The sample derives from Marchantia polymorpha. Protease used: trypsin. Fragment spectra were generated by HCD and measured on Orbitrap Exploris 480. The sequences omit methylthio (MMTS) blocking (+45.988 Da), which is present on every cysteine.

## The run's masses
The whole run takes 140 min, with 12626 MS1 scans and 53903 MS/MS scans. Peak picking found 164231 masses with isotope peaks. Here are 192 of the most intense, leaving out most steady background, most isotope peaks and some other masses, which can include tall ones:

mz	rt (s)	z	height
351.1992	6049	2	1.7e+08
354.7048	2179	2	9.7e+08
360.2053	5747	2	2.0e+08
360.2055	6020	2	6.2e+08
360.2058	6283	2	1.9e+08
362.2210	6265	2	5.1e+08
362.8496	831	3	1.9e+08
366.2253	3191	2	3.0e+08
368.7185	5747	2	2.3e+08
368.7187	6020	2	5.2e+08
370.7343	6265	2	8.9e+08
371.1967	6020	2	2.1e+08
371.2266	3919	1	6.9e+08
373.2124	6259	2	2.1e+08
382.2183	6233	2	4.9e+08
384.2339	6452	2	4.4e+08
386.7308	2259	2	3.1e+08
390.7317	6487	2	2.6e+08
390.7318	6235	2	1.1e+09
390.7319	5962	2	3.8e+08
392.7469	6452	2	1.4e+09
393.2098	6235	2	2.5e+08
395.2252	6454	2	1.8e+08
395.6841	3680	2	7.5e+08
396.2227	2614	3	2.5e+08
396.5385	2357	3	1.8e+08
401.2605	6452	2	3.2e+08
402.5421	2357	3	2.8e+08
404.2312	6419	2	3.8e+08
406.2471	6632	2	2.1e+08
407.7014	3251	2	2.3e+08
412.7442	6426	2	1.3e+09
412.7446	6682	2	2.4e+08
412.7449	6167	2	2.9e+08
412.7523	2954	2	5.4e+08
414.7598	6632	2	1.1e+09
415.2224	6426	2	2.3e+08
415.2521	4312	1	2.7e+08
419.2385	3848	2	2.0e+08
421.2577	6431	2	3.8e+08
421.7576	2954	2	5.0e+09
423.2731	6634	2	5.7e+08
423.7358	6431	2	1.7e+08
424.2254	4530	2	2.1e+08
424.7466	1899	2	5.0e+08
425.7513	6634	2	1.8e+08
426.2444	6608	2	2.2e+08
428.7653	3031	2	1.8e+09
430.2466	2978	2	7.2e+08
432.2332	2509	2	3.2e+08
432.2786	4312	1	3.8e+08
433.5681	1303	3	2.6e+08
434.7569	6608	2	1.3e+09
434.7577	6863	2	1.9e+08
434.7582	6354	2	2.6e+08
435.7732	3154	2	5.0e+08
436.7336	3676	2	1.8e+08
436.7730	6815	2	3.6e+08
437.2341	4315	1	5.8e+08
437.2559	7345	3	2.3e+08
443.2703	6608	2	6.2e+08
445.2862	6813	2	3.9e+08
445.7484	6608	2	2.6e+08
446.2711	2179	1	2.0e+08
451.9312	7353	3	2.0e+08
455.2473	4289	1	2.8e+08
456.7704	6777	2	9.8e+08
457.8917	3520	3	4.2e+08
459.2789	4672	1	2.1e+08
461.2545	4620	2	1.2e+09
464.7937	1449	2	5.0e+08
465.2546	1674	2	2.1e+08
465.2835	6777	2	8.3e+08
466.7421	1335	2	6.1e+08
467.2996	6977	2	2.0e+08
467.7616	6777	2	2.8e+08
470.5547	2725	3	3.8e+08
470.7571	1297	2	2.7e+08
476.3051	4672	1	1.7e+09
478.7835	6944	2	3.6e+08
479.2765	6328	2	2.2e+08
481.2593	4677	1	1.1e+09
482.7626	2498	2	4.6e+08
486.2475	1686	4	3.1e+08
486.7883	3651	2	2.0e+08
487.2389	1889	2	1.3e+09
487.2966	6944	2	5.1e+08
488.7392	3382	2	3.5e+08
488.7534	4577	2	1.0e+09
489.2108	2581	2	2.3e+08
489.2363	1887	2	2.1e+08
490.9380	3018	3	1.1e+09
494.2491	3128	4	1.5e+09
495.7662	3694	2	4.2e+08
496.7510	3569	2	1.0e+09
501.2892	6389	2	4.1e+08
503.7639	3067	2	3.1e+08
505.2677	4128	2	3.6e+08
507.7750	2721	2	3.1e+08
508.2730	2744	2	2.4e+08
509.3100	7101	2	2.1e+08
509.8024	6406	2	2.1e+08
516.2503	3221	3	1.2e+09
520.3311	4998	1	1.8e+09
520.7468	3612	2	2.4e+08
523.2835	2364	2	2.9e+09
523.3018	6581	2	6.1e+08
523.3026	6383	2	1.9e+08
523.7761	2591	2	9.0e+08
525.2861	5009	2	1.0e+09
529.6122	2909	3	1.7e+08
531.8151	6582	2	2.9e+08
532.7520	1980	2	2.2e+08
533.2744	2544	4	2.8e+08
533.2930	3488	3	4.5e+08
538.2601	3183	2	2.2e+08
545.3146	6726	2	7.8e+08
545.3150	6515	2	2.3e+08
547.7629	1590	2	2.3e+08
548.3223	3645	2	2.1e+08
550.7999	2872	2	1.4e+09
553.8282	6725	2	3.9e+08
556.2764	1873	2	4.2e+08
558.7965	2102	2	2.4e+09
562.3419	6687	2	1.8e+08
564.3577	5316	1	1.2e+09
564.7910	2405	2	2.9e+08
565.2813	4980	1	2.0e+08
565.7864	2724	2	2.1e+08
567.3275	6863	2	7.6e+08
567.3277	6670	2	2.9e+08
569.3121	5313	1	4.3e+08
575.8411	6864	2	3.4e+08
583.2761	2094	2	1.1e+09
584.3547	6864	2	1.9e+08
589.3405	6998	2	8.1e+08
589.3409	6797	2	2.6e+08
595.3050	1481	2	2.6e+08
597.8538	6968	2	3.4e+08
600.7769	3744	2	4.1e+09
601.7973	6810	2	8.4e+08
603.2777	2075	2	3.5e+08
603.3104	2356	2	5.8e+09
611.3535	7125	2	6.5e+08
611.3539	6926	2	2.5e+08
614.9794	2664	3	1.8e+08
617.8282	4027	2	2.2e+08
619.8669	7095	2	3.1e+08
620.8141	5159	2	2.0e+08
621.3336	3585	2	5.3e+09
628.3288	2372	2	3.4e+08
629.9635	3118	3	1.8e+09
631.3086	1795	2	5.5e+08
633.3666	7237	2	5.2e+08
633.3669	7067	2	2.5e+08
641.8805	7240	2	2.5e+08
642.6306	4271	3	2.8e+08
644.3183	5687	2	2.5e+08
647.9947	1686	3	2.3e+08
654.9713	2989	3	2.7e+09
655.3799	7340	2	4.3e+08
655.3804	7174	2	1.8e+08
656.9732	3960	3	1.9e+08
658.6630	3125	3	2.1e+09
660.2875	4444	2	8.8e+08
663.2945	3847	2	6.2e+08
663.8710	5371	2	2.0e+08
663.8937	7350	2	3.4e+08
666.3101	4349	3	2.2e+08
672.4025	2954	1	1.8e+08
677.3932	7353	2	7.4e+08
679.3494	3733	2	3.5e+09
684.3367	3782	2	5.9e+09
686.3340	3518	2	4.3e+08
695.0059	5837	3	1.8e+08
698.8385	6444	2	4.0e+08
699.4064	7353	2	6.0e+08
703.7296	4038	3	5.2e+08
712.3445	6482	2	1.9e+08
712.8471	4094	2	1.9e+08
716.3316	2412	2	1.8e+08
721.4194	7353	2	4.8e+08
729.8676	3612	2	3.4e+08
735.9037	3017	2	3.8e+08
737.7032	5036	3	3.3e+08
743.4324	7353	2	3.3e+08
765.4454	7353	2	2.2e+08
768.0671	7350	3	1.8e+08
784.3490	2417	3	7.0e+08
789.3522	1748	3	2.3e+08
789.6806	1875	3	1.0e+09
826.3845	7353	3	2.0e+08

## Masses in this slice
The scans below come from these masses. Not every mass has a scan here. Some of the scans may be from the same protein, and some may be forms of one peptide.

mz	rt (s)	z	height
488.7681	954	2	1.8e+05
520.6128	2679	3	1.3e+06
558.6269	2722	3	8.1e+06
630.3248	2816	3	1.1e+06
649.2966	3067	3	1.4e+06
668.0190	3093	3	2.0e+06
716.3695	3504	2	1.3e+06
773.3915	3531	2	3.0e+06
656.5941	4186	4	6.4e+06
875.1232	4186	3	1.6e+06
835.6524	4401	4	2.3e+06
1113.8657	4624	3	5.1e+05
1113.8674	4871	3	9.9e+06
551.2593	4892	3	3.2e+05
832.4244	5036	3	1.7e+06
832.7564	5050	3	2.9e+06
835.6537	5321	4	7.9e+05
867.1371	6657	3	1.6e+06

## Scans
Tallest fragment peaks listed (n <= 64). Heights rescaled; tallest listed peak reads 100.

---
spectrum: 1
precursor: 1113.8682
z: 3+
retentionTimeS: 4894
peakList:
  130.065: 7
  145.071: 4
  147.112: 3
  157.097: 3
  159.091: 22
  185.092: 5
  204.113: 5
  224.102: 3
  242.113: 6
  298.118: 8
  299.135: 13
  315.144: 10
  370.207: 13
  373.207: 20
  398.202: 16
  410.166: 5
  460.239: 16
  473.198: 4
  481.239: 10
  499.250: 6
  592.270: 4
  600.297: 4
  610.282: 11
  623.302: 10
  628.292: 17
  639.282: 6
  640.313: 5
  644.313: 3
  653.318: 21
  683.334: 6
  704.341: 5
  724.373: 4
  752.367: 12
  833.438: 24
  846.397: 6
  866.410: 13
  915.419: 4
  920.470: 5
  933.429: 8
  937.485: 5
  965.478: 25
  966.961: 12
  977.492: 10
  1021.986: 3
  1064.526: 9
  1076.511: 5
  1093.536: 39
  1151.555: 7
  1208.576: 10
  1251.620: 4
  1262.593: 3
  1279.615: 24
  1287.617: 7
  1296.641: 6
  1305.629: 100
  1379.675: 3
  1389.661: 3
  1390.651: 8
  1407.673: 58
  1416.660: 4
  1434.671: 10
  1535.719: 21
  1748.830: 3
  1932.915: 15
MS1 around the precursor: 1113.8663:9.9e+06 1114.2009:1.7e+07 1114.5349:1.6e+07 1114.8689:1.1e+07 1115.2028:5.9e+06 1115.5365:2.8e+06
Interpreted peaks: none made
Candidate sequences: unknown

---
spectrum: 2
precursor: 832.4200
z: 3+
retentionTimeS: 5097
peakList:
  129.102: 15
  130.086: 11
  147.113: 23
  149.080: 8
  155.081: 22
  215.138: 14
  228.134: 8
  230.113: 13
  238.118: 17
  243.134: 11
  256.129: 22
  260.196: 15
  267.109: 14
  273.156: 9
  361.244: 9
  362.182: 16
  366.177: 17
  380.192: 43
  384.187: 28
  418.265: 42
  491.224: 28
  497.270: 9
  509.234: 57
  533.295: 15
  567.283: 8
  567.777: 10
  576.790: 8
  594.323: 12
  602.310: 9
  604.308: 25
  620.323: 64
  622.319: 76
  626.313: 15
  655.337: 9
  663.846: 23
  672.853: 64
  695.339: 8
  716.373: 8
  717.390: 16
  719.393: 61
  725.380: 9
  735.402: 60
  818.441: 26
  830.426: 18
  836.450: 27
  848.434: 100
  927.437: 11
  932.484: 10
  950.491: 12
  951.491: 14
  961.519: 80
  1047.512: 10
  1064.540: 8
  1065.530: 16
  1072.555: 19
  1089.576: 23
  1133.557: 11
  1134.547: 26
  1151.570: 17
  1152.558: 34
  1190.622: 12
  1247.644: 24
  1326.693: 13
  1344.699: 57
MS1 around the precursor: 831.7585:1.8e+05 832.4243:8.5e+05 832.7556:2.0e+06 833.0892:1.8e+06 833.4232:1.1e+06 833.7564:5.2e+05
Interpreted peaks:
147.113  y1 +K
260.196  y2 +L
361.244  y3 +T
418.265  y4 +G
533.295  y5 +D
620.323  y6 +S
719.393  y7 +V
848.434  y8 +E
961.519  y9 +L
1089.576  y10 +Q
1190.622  y11 +T
1247.644  y12 +G
1344.699  y13 +P
672.853  y13²⁺
716.373  y14²⁺ +S
243.134  b2 +EL
380.192  b3 +H
509.234  b4 +E
622.319  b5 +L
735.402  b6 +L
836.450  b7 +T
950.491  b8 +N
1064.540  b9 +N
1151.570  b10 +S
129.102  y1-H2O
130.086  y1-NH3
602.310  y6-H2O
1072.555  y10-NH3
1326.693  y13-H2O
663.846  y13-H2O²⁺
362.182  b3-H2O
491.224  b4-H2O
604.308  b5-H2O
717.390  b6-H2O
818.441  b7-H2O
932.484  b8-H2O
1047.512  b9-NH3
1133.557  b10-H2O
1134.547  b10-NH3
567.283  b10-H2O²⁺
567.777  b10-NH3²⁺
695.339  b13-NH3²⁺
215.138  a2
594.323  a5
155.081  PG internal
230.113  TQ internal
238.118  PGT-H2O internal
256.129  PGT internal
267.109  HE internal
384.187  PGTQ internal
497.270  PGTQL internal
626.313  PGTQLE internal
951.491  b8 13C
Candidate sequences:
#1 ELHELLTNNSPGTQLEVSDGTLK, probability 99%
Source protein: Uncharacterized protein (AXG93_773s1860, A0A176WCI0)

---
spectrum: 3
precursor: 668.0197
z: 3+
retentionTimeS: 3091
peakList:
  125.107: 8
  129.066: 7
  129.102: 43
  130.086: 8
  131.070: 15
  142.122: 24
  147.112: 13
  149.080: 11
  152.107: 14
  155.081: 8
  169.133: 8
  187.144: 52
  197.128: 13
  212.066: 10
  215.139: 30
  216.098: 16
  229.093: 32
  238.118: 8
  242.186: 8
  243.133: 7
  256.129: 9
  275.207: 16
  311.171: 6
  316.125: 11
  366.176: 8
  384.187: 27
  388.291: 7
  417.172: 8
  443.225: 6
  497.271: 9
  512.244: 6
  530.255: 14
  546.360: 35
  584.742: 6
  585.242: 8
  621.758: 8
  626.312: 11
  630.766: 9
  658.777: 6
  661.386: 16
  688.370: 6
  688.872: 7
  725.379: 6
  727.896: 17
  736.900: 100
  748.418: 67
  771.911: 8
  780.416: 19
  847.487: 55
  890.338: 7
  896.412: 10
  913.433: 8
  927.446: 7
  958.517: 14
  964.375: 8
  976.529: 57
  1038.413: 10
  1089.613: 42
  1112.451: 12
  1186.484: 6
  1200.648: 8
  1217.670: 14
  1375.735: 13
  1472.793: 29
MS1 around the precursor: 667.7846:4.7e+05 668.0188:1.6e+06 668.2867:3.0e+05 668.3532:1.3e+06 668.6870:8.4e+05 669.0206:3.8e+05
Interpreted peaks:
147.112  y1 +K
275.207  y2 +K
388.291  y3 +L
546.360  y5 +GT
661.386  y6 +D
748.418  y7 +S
847.487  y8 +V
976.529  y9 +E
1089.613  y10 +L
1217.670  y11 +Q
1375.735  y13 +GT
688.370  y13²⁺
1472.793  y14 +P
736.900  y14²⁺
780.416  y15²⁺ +S
215.139  b2 +LT
443.225  b4 +NN
530.255  b5 +S
913.433  b9
129.102  y1-H2O
130.086  y1-NH3
958.517  y9-H2O
1200.648  y11-NH3
727.896  y14-H2O²⁺
197.128  b2-H2O
311.171  b3-H2O
512.244  b5-H2O
896.412  b9-NH3
187.144  a2
155.081  PG internal
216.098  TN internal
229.093  NN internal
238.118  PGT-H2O internal
242.186  LK internal
243.133  LE internal
256.129  PGT internal
316.125  NNS internal
384.187  PGTQ internal
417.172  TNNS internal
497.271  PGTQL internal
626.312  PGTQLE internal
688.872  y13²⁺ 13C
Candidate sequences:
#1 LTNNSPGTQLEVSDGTLKK, probability 99%
Source protein: Uncharacterized protein (AXG93_773s1860, A0A176WCI0)

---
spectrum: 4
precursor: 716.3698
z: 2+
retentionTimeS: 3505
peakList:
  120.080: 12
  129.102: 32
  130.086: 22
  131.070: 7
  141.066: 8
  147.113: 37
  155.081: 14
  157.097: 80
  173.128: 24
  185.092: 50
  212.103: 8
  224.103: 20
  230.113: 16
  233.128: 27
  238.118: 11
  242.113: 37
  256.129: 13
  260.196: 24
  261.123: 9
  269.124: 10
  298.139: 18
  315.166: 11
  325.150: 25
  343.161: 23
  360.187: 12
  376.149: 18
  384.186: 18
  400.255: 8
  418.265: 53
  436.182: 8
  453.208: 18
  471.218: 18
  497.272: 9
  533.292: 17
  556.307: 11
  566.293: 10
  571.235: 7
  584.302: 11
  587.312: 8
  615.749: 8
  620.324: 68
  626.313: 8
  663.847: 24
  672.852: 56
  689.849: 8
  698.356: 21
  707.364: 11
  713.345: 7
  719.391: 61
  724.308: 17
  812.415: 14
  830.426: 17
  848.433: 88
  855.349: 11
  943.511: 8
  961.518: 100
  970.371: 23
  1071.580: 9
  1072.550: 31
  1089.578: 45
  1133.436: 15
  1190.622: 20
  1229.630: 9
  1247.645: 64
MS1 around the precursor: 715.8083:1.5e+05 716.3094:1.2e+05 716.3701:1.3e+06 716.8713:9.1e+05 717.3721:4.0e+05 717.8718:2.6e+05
Relative to scan 2, the neutral mass is about 1063.51 Da lighter. The peaks in common include that scan's y6, y7, y8, y9, y10, y11, y12 and y13²⁺.
Interpreted peaks:
147.113  y1 +K
260.196  y2 +L
418.265  y4 +GT
533.292  y5 +D
620.324  y6 +S
719.391  y7 +V
848.433  y8 +E
961.518  y9 +L
1089.578  y10 +Q
1190.622  y11 +T
1247.645  y12 +G
672.852  y13²⁺ +P
185.092  b2 +SP
242.113  b3 +G
343.161  b4 +T
471.218  b5 +Q
584.302  b6 +L
713.345  b7 +E
812.415  b8 +V
129.102  y1-H2O
130.086  y1-NH3
400.255  y4-H2O
830.426  y8-H2O
943.511  y9-H2O
1072.550  y10-NH3
1229.630  y12-H2O
663.847  y13-H2O²⁺
224.103  b3-H2O
325.150  b4-H2O
453.208  b5-H2O
566.293  b6-H2O
157.097  a2
315.166  a4
556.307  a6
707.364  prec-H2O²⁺
155.081  PG internal
212.103  TQ-H2O internal
230.113  TQ internal
238.118  PGT-H2O internal
256.129  PGT internal
384.186  PGTQ internal
497.272  PGTQL internal
626.313  PGTQLE internal
Candidate sequences:
#1 SPGTQLEVSDGTLK, probability 99%
Source protein: Uncharacterized protein (AXG93_773s1860, A0A176WCI0)

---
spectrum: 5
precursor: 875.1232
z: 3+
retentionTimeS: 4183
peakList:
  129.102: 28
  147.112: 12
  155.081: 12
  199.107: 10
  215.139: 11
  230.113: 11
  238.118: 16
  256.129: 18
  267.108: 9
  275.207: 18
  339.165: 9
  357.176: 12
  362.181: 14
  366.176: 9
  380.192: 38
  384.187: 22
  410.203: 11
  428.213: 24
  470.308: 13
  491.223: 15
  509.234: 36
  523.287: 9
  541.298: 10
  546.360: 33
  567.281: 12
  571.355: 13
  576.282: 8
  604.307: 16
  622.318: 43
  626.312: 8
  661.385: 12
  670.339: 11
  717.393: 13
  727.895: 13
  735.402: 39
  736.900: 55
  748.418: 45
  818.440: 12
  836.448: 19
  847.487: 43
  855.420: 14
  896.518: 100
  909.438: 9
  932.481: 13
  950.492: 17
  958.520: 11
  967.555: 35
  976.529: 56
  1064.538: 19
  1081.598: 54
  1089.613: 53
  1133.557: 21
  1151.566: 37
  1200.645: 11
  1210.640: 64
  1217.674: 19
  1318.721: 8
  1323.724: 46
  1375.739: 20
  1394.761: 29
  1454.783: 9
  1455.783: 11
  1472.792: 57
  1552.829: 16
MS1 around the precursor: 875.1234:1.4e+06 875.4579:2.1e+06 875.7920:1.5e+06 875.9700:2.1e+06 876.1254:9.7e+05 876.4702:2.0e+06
Against scan 2, this peptide measures about 128.11 Da heavier. Recurring here: scan 2's b4, b5, b6, b7, b8, b9, b10 and y1. Shifted by that mass: that scan's y6 to 748.418 (y7 here), y7 to 847.487 (y8 here), y8 to 976.529 (y9 here), y9 to 1089.613 (y10 here), y10 to 1217.674 (y11 here).
Interpreted peaks:
147.112  y1 +K
275.207  y2 +K
546.360  y5 +GTL
661.385  y6 +D
748.418  y7 +S
847.487  y8 +V
976.529  y9 +E
1089.613  y10 +L
1217.674  y11 +Q
1318.721  y12 +T
1375.739  y13 +G
1472.792  y14 +P
736.900  y14²⁺
380.192  b3 +ELH
509.234  b4 +E
622.318  b5 +L
735.402  b6 +L
836.448  b7 +T
950.492  b8 +N
1064.538  b9 +N
1151.566  b10 +S
576.282  b10²⁺
129.102  y1-H2O
958.520  y9-H2O
1200.645  y11-NH3
1454.783  y14-H2O
727.895  y14-H2O²⁺
362.181  b3-H2O
491.223  b4-H2O
604.307  b5-H2O
717.393  b6-H2O
818.440  b7-H2O
932.481  b8-H2O
1133.557  b10-H2O
567.281  b10-H2O²⁺
215.139  a2
155.081  PG internal
230.113  TQ internal
238.118  PGT-H2O internal
256.129  PGT internal
267.108  HE internal
384.187  PGTQ internal
626.312  PGTQLE internal
1455.783  y14-H2O 13C
Candidate sequences:
#1 ELHELLTNNSPGTQLEVSDGTLKK, probability 99%
Source protein: Uncharacterized protein (AXG93_773s1860, A0A176WCI0)
Probably co-isolated: TPSAALENAPVETPVVR, 2+, precursor 875.97. Ions: b2 199.107, b4 357.176, b5 428.213, y4 470.308, b6 541.298, y5 571.355, b7 670.339, b9 855.420, y8 896.518, y9 967.555, y10 1081.598, y11 1210.640, y12 1323.724, y13 1394.761, y15 1552.829

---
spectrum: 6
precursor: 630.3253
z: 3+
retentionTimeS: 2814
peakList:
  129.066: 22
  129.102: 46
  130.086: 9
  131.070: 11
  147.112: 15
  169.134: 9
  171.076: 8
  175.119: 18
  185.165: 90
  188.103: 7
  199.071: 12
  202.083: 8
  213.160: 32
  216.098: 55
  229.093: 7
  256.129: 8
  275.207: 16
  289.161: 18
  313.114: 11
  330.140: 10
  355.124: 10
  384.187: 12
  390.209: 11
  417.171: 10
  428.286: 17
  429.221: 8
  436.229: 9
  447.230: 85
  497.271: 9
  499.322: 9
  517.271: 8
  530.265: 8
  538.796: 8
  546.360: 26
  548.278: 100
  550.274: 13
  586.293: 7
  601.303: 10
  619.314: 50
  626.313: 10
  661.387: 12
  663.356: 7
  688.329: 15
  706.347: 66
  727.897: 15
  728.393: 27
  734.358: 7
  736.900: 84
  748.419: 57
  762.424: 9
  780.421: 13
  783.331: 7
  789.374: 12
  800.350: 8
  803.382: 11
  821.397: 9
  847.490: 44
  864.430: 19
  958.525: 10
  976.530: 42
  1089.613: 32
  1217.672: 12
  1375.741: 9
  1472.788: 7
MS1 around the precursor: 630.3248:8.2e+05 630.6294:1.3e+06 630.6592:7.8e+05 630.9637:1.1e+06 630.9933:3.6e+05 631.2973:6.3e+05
Relative to scan 3, the neutral mass is about 113.08 Da lighter. The peaks in common include that scan's y8, y9, y10, y11, y13, y14, y14²⁺ and y15²⁺. Shifted by that mass: that scan's b4 to 330.140 (b3 here), b5 to 417.171 (b4 here), b9 to 800.350 (b8 here).
Interpreted peaks:
147.112  y1 +K
275.207  y2 +K
546.360  y5 +GTL
661.387  y6 +D
748.419  y7 +S
847.490  y8 +V
976.530  y9 +E
1089.613  y10 +L
1217.672  y11 +Q
1375.741  y13 +GT
1472.788  y14 +P
736.900  y14²⁺
780.421  y15²⁺ +S
216.098  b2 +TN
330.140  b3 +N
417.171  b4 +S
800.350  b8
129.102  y1-H2O
130.086  y1-NH3
958.525  y9-H2O
727.897  y14-H2O²⁺
728.393  y14-NH3²⁺
199.071  b2-NH3
313.114  b3-NH3
783.331  b8-NH3
188.103  a2
202.083  NS internal
229.093  NN internal
256.129  PGT internal
384.187  PGTQ internal
497.271  PGTQL internal
626.313  PGTQLE internal
Candidate sequences:
#1 TNNSPGTQLEVSDGTLKK, probability 99%
Source protein: Uncharacterized protein (AXG93_773s1860, A0A176WCI0)

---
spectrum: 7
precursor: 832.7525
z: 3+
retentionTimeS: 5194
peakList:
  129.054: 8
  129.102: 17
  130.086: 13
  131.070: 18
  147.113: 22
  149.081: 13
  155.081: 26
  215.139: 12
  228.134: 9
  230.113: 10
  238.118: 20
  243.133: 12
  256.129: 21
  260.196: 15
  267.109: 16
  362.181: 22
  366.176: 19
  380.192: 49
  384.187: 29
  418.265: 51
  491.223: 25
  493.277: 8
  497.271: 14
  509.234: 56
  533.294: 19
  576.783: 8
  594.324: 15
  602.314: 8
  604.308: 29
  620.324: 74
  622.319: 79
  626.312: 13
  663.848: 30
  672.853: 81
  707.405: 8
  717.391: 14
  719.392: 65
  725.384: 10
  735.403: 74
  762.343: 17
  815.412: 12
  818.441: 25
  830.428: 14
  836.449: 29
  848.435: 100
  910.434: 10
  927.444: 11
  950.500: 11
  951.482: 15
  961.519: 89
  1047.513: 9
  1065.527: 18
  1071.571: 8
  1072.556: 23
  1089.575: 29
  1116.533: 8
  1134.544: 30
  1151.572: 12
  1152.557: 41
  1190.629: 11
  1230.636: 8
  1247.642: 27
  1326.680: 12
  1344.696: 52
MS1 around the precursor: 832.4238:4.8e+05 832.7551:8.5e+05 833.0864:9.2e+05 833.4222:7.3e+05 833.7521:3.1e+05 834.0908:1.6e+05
Relative to scan 2, the neutral mass is about 1.00 Da heavier. Recurring here: scan 2's y7, y8, y9, y10, y11, y12, y13 and y13²⁺. Shifted by that mass: that scan's b8 to 951.482, b9 to 1065.527, b10 to 1152.557.
Interpreted peaks:
147.113  y1 +K
260.196  y2 +L
418.265  y4 +GT
533.294  y5 +D
620.324  y6 +S
719.392  y7 +V
848.435  y8 +E
961.519  y9 +L
1089.575  y10 +Q
1190.629  y11 +T
1247.642  y12 +G
1344.696  y13 +P
672.853  y13²⁺
243.133  b2 +EL
380.192  b3 +H
509.234  b4 +E
622.319  b5 +L
735.403  b6 +L
836.449  b7 +T
951.482  b8 +N[Deamidated]
1065.527  b9 +N
1152.557  b10 +S
576.783  b10²⁺
129.102  y1-H2O
130.086  y1-NH3
602.314  y6-H2O
830.428  y8-H2O
1071.571  y10-H2O
1072.556  y10-NH3
1326.680  y13-H2O
663.848  y13-H2O²⁺
362.181  b3-H2O
491.223  b4-H2O
604.308  b5-H2O
717.391  b6-H2O
818.441  b7-H2O
1047.513  b9-H2O
1134.544  b10-H2O
215.139  a2
594.324  a5
707.405  a6
155.081  PG internal
230.113  TQ internal
238.118  PGT-H2O internal
256.129  PGT internal
267.109  HE internal
384.187  PGTQ internal
493.277  LHEL internal
497.271  PGTQL internal
626.312  PGTQLE internal
Candidate sequences:
#1 ELHELLTN[Deamidated]NSPGTQLEVSDGTLK, probability 70%
#2 ELHELLTNN[Deamidated]SPGTQLEVSDGTLK, probability 25%
Same sequence; the site is what is uncertain.
Source protein: Uncharacterized protein (AXG93_773s1860, A0A176WCI0)

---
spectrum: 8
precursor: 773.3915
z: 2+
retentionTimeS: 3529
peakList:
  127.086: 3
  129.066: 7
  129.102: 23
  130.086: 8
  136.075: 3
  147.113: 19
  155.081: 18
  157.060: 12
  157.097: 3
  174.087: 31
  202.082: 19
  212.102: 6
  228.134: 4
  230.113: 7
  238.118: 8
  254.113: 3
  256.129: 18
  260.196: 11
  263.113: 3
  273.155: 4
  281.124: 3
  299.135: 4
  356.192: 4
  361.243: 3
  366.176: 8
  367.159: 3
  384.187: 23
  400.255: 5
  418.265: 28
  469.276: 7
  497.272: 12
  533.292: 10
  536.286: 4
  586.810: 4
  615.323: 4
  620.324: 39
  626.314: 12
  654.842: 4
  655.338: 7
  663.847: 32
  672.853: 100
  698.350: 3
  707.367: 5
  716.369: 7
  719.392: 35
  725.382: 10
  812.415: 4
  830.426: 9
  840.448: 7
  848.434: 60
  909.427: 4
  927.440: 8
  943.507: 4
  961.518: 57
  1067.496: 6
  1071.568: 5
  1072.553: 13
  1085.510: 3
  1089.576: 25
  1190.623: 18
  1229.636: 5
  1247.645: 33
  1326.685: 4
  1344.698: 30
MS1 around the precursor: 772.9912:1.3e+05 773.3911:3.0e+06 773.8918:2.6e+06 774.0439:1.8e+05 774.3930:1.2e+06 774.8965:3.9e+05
Relative to scan 4, the neutral mass is about 114.04 Da heavier. Shared peaks include scan 4's y6, y7, y8, y9, y10, y11, y12 and y13²⁺. Moved by the same mass: that scan's b2 to 299.135 (b3 here), b6 to 698.350 (b7 here).
Interpreted peaks:
147.113  y1 +K
260.196  y2 +L
361.243  y3 +T
418.265  y4 +G
533.292  y5 +D
620.324  y6 +S
719.392  y7 +V
848.434  y8 +E
961.518  y9 +L
1089.576  y10 +Q
1190.623  y11 +T
1247.645  y12 +G
1344.698  y13 +P
672.853  y13²⁺
716.369  y14²⁺ +S
202.082  b2 +NS
299.135  b3 +P
698.350  b7
129.102  y1-H2O
130.086  y1-NH3
400.255  y4-H2O
830.426  y8-H2O
943.507  y9-H2O
1071.568  y10-H2O
1072.553  y10-NH3
536.286  y10-H2O²⁺
586.810  y11-H2O²⁺
1229.636  y12-H2O
615.323  y12-H2O²⁺
1326.685  y13-H2O
663.847  y13-H2O²⁺
707.367  y14-H2O²⁺
281.124  b3-H2O
909.427  b9-NH3
174.087  a2
127.086  PG-CO internal
155.081  PG internal
212.102  TQ-H2O internal
230.113  TQ internal
238.118  PGT-H2O internal
256.129  PGT internal
384.187  PGTQ internal
497.272  PGTQL internal
626.314  PGTQLE internal
Candidate sequences:
#1 NSPGTQLEVSDGTLK, probability 99%
Source protein: Uncharacterized protein (AXG93_773s1860, A0A176WCI0)

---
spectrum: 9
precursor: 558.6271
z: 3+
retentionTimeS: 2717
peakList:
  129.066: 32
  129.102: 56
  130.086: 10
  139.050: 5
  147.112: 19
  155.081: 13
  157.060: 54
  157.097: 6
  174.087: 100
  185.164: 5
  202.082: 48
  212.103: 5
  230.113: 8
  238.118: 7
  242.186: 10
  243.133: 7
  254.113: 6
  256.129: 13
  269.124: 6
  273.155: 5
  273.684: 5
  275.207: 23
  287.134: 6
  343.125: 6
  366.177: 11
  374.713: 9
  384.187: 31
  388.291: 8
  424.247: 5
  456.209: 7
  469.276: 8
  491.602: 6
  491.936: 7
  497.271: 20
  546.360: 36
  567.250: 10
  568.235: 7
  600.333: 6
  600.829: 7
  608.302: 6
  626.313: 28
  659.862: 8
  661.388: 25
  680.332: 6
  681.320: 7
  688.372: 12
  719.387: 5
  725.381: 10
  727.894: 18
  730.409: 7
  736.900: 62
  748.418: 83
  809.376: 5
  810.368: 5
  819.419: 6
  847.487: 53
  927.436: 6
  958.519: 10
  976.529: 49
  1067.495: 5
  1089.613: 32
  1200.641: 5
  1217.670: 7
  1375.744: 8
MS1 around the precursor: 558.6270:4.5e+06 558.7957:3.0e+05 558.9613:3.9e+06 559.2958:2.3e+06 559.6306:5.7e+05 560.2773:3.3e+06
Relative to scan 8, this peptide measures about 128.09 Da heavier. Recurring here: scan 8's b2 and y1. Moved by the same mass: scan 8's y2 to 388.291 (y3 here), y4 to 546.360 (y5 here), y5 to 661.388 (y6 here), y6 to 748.418 (y7 here), y7 to 847.487 (y8 here).
Interpreted peaks:
147.112  y1 +K
275.207  y2 +K
388.291  y3 +L
546.360  y5 +GT
273.684  y5²⁺
661.388  y6 +D
748.418  y7 +S
374.713  y7²⁺
847.487  y8 +V
424.247  y8²⁺
976.529  y9 +E
1089.613  y10 +L
1217.670  y11 +Q
659.862  y12²⁺ +T
1375.744  y13 +G
688.372  y13²⁺
736.900  y14²⁺ +P
491.602  y14³⁺
202.082  b2 +NS
129.102  y1-H2O
130.086  y1-NH3
730.409  y7-H2O
958.519  y9-H2O
1200.641  y11-NH3
600.333  y11-H2O²⁺
600.829  y11-NH3²⁺
727.894  y14-H2O²⁺
567.250  b6-H2O
568.235  b6-NH3
680.332  b7-H2O
681.320  b7-NH3
809.376  b8-H2O
810.368  b8-NH3
174.087  a2
155.081  PG internal
212.103  TQ-H2O internal
230.113  TQ internal
238.118  PGT-H2O internal
242.186  LK internal
243.133  LE internal
256.129  PGT internal
269.124  GTQ-H2O internal
287.134  GTQ internal
384.187  PGTQ internal
497.271  PGTQL internal
626.313  PGTQLE internal
491.936  y14³⁺ 13C
Candidate sequences:
#1 NSPGTQLEVSDGTLKK, probability 99%
Source protein: Uncharacterized protein (AXG93_773s1860, A0A176WCI0)

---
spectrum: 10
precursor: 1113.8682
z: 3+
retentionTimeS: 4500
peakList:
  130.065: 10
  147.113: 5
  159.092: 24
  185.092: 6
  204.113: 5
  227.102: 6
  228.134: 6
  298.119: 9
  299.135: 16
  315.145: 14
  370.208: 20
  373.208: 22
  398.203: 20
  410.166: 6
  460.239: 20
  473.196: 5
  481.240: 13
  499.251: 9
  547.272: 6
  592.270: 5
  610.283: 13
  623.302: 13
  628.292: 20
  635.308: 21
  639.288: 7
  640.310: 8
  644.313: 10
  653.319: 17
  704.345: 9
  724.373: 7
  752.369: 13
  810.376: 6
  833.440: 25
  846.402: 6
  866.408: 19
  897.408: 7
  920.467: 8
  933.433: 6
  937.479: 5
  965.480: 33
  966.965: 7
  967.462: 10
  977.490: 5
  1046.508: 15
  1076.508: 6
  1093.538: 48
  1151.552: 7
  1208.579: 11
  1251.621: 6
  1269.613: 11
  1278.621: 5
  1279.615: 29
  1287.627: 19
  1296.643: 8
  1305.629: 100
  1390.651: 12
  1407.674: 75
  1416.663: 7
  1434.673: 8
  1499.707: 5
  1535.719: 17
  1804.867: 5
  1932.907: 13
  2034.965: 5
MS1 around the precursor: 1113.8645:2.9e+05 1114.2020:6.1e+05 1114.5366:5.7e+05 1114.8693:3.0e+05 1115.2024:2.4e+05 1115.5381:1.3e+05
Interpreted peaks: none made
Candidate sequences: no peptide assigned

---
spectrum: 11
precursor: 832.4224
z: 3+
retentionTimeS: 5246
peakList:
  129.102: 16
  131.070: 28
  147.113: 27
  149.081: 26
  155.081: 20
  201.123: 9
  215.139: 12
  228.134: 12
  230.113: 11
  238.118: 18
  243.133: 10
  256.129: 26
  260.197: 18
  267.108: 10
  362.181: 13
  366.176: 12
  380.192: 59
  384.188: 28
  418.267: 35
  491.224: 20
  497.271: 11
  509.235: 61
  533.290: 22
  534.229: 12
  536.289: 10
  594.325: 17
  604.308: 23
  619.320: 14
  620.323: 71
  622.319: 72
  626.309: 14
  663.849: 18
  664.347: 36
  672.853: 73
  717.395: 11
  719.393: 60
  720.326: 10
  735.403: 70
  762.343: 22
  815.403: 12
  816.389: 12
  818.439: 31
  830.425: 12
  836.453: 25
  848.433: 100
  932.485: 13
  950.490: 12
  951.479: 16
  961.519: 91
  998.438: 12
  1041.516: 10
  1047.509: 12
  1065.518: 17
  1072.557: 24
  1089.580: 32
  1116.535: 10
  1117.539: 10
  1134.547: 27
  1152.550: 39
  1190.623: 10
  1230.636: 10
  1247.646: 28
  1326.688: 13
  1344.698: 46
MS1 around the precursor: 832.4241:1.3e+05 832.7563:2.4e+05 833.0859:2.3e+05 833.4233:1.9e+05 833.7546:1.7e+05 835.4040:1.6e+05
The same precursor as scan 2, but 2 min later. Recurring here: scan 2's y7, y8, y9, y10, y11, y12, y13 and y13²⁺.
Interpreted peaks:
147.113  y1 +K
260.197  y2 +L
418.267  y4 +GT
533.290  y5 +D
620.323  y6 +S
719.393  y7 +V
848.433  y8 +E
961.519  y9 +L
1089.580  y10 +Q
1190.623  y11 +T
1247.646  y12 +G
1344.698  y13 +P
672.853  y13²⁺
243.133  b2 +EL
380.192  b3 +H
509.235  b4 +E
622.319  b5 +L
735.403  b6 +L
836.453  b7 +T
950.490  b8 +N
129.102  y1-H2O
201.123  y4-NH3²⁺
1072.557  y10-NH3
536.289  y10-H2O²⁺
1326.688  y13-H2O
663.849  y13-H2O²⁺
362.181  b3-H2O
491.224  b4-H2O
604.308  b5-H2O
717.395  b6-H2O
818.439  b7-H2O
932.485  b8-H2O
1047.509  b9-NH3
1134.547  b10-NH3
215.139  a2
594.325  a5
155.081  PG internal
230.113  TQ internal
238.118  PGT-H2O internal
256.129  PGT internal
267.108  HE internal
384.188  PGTQ internal
497.271  PGTQL internal
Candidate sequences:
#1 ELHELLTNNSPGTQLEVSDGTLK, probability 99%
Source protein: Uncharacterized protein (AXG93_773s1860, A0A176WCI0)

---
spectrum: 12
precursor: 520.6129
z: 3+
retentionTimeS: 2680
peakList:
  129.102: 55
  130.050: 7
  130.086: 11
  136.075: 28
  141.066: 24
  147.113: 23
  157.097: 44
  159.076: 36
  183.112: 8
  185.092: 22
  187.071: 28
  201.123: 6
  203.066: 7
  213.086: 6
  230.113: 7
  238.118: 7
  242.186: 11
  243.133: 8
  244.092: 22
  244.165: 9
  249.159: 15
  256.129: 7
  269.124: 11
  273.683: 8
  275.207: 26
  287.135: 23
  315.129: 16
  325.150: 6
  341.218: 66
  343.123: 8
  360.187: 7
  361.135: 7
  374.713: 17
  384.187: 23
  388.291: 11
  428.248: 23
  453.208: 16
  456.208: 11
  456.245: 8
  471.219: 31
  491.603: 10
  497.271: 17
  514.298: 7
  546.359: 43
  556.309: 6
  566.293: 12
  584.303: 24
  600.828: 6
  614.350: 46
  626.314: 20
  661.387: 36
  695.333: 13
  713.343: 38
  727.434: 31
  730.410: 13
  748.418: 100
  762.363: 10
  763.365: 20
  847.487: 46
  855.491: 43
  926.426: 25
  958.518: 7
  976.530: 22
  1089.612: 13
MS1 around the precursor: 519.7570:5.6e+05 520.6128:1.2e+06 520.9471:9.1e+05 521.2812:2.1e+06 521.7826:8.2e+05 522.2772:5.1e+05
Relative to scan 9, the neutral mass is about 114.04 Da lighter. Shared peaks include scan 9's y5²⁺, y6, y7, y7²⁺, y8, y9, y10 and y14³⁺.
Interpreted peaks:
147.113  y1 +K
275.207  y2 +K
388.291  y3 +L
546.359  y5 +GT
273.683  y5²⁺
661.387  y6 +D
748.418  y7 +S
374.713  y7²⁺
847.487  y8 +V
976.530  y9 +E
1089.612  y10 +L
491.603  y14³⁺
185.092  b2 +SP
471.219  b5 +GTQ
584.303  b6 +L
713.343  b7 +E
129.102  y1-H2O
130.086  y1-NH3
730.410  y7-H2O
958.518  y9-H2O
600.828  y11-NH3²⁺
325.150  b4-H2O
453.208  b5-H2O
566.293  b6-H2O
695.333  b7-H2O
157.097  a2
556.309  a6
141.066  GT-H2O internal
159.076  GT internal
203.066  SD internal
230.113  TQ internal
238.118  PGT-H2O internal
242.186  LK internal
243.133  LE internal
256.129  PGT internal
269.124  GTQ-H2O internal
287.135  GTQ internal
361.135  SDGT internal
384.187  PGTQ internal
497.271  PGTQL internal
626.314  PGTQLE internal
Candidate sequences:
#1 SPGTQLEVSDGTLKK, probability 99%
Source protein: Uncharacterized protein (AXG93_773s1860, A0A176WCI0)

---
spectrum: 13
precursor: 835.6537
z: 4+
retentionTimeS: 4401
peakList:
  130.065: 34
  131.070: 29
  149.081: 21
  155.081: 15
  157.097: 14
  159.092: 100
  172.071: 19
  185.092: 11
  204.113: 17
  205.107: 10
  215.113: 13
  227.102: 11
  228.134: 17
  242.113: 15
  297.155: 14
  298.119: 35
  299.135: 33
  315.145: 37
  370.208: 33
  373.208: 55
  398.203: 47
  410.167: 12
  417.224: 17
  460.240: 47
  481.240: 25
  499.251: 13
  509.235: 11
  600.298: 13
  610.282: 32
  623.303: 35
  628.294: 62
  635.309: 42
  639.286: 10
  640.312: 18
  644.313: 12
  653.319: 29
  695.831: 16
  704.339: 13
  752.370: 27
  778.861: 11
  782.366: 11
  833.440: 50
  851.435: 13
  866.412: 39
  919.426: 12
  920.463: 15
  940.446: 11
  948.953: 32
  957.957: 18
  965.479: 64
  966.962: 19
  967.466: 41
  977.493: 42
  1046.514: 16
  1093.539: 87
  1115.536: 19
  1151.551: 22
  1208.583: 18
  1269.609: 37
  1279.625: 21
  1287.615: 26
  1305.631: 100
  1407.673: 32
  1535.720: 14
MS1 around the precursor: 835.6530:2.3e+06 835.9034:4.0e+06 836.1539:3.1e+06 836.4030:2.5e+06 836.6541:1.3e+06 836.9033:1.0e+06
Interpreted peaks: none made
Candidate sequences: unassigned

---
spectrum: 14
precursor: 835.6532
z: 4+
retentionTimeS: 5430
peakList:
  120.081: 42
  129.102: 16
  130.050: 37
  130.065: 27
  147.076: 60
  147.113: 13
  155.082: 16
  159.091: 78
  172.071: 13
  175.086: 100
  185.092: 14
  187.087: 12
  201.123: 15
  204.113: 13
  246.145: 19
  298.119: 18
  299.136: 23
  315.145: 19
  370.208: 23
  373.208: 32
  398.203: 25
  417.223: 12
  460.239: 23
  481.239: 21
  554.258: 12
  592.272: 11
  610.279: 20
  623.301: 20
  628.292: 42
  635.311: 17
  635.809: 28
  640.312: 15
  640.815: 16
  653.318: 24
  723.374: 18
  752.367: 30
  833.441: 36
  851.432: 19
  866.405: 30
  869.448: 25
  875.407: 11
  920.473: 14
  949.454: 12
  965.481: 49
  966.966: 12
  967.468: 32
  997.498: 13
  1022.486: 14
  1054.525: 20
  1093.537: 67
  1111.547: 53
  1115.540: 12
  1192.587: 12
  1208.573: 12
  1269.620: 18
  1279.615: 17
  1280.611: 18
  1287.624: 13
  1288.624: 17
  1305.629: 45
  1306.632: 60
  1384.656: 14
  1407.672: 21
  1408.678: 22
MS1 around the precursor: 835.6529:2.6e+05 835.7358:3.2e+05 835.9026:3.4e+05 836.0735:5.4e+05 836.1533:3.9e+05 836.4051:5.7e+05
Interpreted peaks: none made
Candidate sequences: no reliable match

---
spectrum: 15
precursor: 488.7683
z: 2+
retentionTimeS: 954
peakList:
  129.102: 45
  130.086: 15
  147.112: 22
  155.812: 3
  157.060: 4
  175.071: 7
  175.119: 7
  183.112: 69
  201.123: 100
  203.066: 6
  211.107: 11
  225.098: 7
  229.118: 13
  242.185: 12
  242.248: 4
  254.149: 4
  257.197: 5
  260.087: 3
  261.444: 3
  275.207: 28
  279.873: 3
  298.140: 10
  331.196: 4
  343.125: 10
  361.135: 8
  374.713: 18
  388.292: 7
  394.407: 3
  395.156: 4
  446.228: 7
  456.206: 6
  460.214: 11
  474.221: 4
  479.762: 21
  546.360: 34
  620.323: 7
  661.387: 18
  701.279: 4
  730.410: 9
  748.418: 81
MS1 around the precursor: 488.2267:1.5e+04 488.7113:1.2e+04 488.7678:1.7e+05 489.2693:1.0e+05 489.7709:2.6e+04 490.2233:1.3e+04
Compared with scan 12, the neutral mass is about 583.29 Da lighter. Recurring here: that scan's y1, y2, y3, y5, y6, y7 and y7²⁺.
Interpreted peaks:
147.112  y1 +K
275.207  y2 +K
388.292  y3 +L
546.360  y5 +GT
661.387  y6 +D
331.196  y6²⁺
748.418  y7 +S
374.713  y7²⁺
229.118  b2 +EV
129.102  y1-H2O
130.086  y1-NH3
257.197  y2-H2O
730.410  y7-H2O
211.107  b2-H2O
298.140  b3-H2O
201.123  a2
479.762  prec-H2O²⁺
175.071  SD-CO internal
203.066  SD internal
242.185  LK internal
260.087  SDG internal
361.135  SDGT internal
Candidate sequences:
#1 EVSDGTLKK, probability 99%
Source protein: Uncharacterized protein (AXG93_773s1860, A0A176WCI0)

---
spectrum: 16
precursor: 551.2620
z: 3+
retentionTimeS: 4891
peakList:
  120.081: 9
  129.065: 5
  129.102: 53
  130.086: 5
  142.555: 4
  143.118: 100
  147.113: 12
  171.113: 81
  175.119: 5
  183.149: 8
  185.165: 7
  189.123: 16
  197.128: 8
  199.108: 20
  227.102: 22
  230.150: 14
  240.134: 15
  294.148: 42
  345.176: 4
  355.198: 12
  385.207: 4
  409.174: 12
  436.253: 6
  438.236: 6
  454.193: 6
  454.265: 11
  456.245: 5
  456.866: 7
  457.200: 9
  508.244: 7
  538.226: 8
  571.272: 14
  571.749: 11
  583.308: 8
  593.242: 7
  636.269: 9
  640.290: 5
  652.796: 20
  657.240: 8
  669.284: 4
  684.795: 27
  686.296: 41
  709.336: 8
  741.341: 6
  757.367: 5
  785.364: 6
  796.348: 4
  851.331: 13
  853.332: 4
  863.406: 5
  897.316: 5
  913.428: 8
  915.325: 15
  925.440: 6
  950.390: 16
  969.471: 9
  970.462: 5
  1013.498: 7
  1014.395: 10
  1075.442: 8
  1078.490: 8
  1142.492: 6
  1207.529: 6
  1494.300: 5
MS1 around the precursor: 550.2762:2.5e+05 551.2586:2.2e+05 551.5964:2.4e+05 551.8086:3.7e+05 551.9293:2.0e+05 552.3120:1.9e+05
Interpreted peaks:
147.113  y1 +K
294.148  y2 +M[Oxidation]
409.174  y3 +D
508.244  y4 +V
657.240  y5 +C
915.325  y7 +EE
1014.395  y8 +V
1142.492  y9 +K
571.749  y9²⁺
636.269  y10²⁺ +E
684.795  y11²⁺ +P
456.866  y11³⁺
741.341  y12²⁺ +L
171.113  b2 +AV
129.102  y1-H2O
130.086  y1-NH3
230.150  y2-CH4SO
345.176  y3-CH4SO
593.242  y5-CH4SO
851.331  y7-CH4SO
897.316  y7-H2O
950.390  y8-CH4SO
1078.490  y9-CH4SO
1207.529  y10-CH4SO
652.796  y11-CH4SO²⁺
709.336  y12-CH4SO²⁺
143.118  a2
199.108  PE-CO internal
227.102  PE internal
355.198  PEK internal
454.265  PEKV internal
583.308  PEKVE internal
457.200  y11³⁺ 13C
Candidate sequences:
#1 AVLPEKVEECVDM[Oxidation]K, probability 99%
Source protein: Uncharacterized protein (AXG93_773s1860, A0A176WCI0)

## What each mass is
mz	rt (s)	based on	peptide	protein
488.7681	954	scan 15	EVSDGTLKK	Uncharacterized protein (A0A176WCI0)
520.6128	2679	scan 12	SPGTQLEVSDGTLKK	Uncharacterized protein (A0A176WCI0)
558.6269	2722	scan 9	NSPGTQLEVSDGTLKK	Uncharacterized protein (A0A176WCI0)
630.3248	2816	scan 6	TNNSPGTQLEVSDGTLKK	Uncharacterized protein (A0A176WCI0)
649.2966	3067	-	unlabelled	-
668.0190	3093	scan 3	LTNNSPGTQLEVSDGTLKK	Uncharacterized protein (A0A176WCI0)
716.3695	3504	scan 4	SPGTQLEVSDGTLK	Uncharacterized protein (A0A176WCI0)
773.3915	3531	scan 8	NSPGTQLEVSDGTLK	Uncharacterized protein (A0A176WCI0)
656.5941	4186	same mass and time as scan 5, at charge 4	ELHELLTNNSPGTQLEVSDGTLKK	Uncharacterized protein (A0A176WCI0)
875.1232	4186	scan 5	ELHELLTNNSPGTQLEVSDGTLKK	Uncharacterized protein (A0A176WCI0)
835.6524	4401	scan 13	unlabelled	-
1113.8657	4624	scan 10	unlabelled	-
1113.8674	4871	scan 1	unlabelled	-
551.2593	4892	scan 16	AVLPEKVEECVDM[Oxidation]K	Uncharacterized protein (A0A176WCI0)
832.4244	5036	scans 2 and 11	ELHELLTNNSPGTQLEVSDGTLK	Uncharacterized protein (A0A176WCI0)
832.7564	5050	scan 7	ELHELLTN[Deamidated]NSPGTQLEVSDGTLK (site uncertain)	Uncharacterized protein (A0A176WCI0)
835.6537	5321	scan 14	unlabelled	-
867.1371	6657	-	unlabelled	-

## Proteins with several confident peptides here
- Scans 2, 3, 4, 5, 6, 7, 8, 9, 11, 12, 15 and 16: 10 peptides of Uncharacterized protein (AXG93_773s1860, A0A176WCI0). These scans cover residues 80-103 and 111-124 of its 400 residues.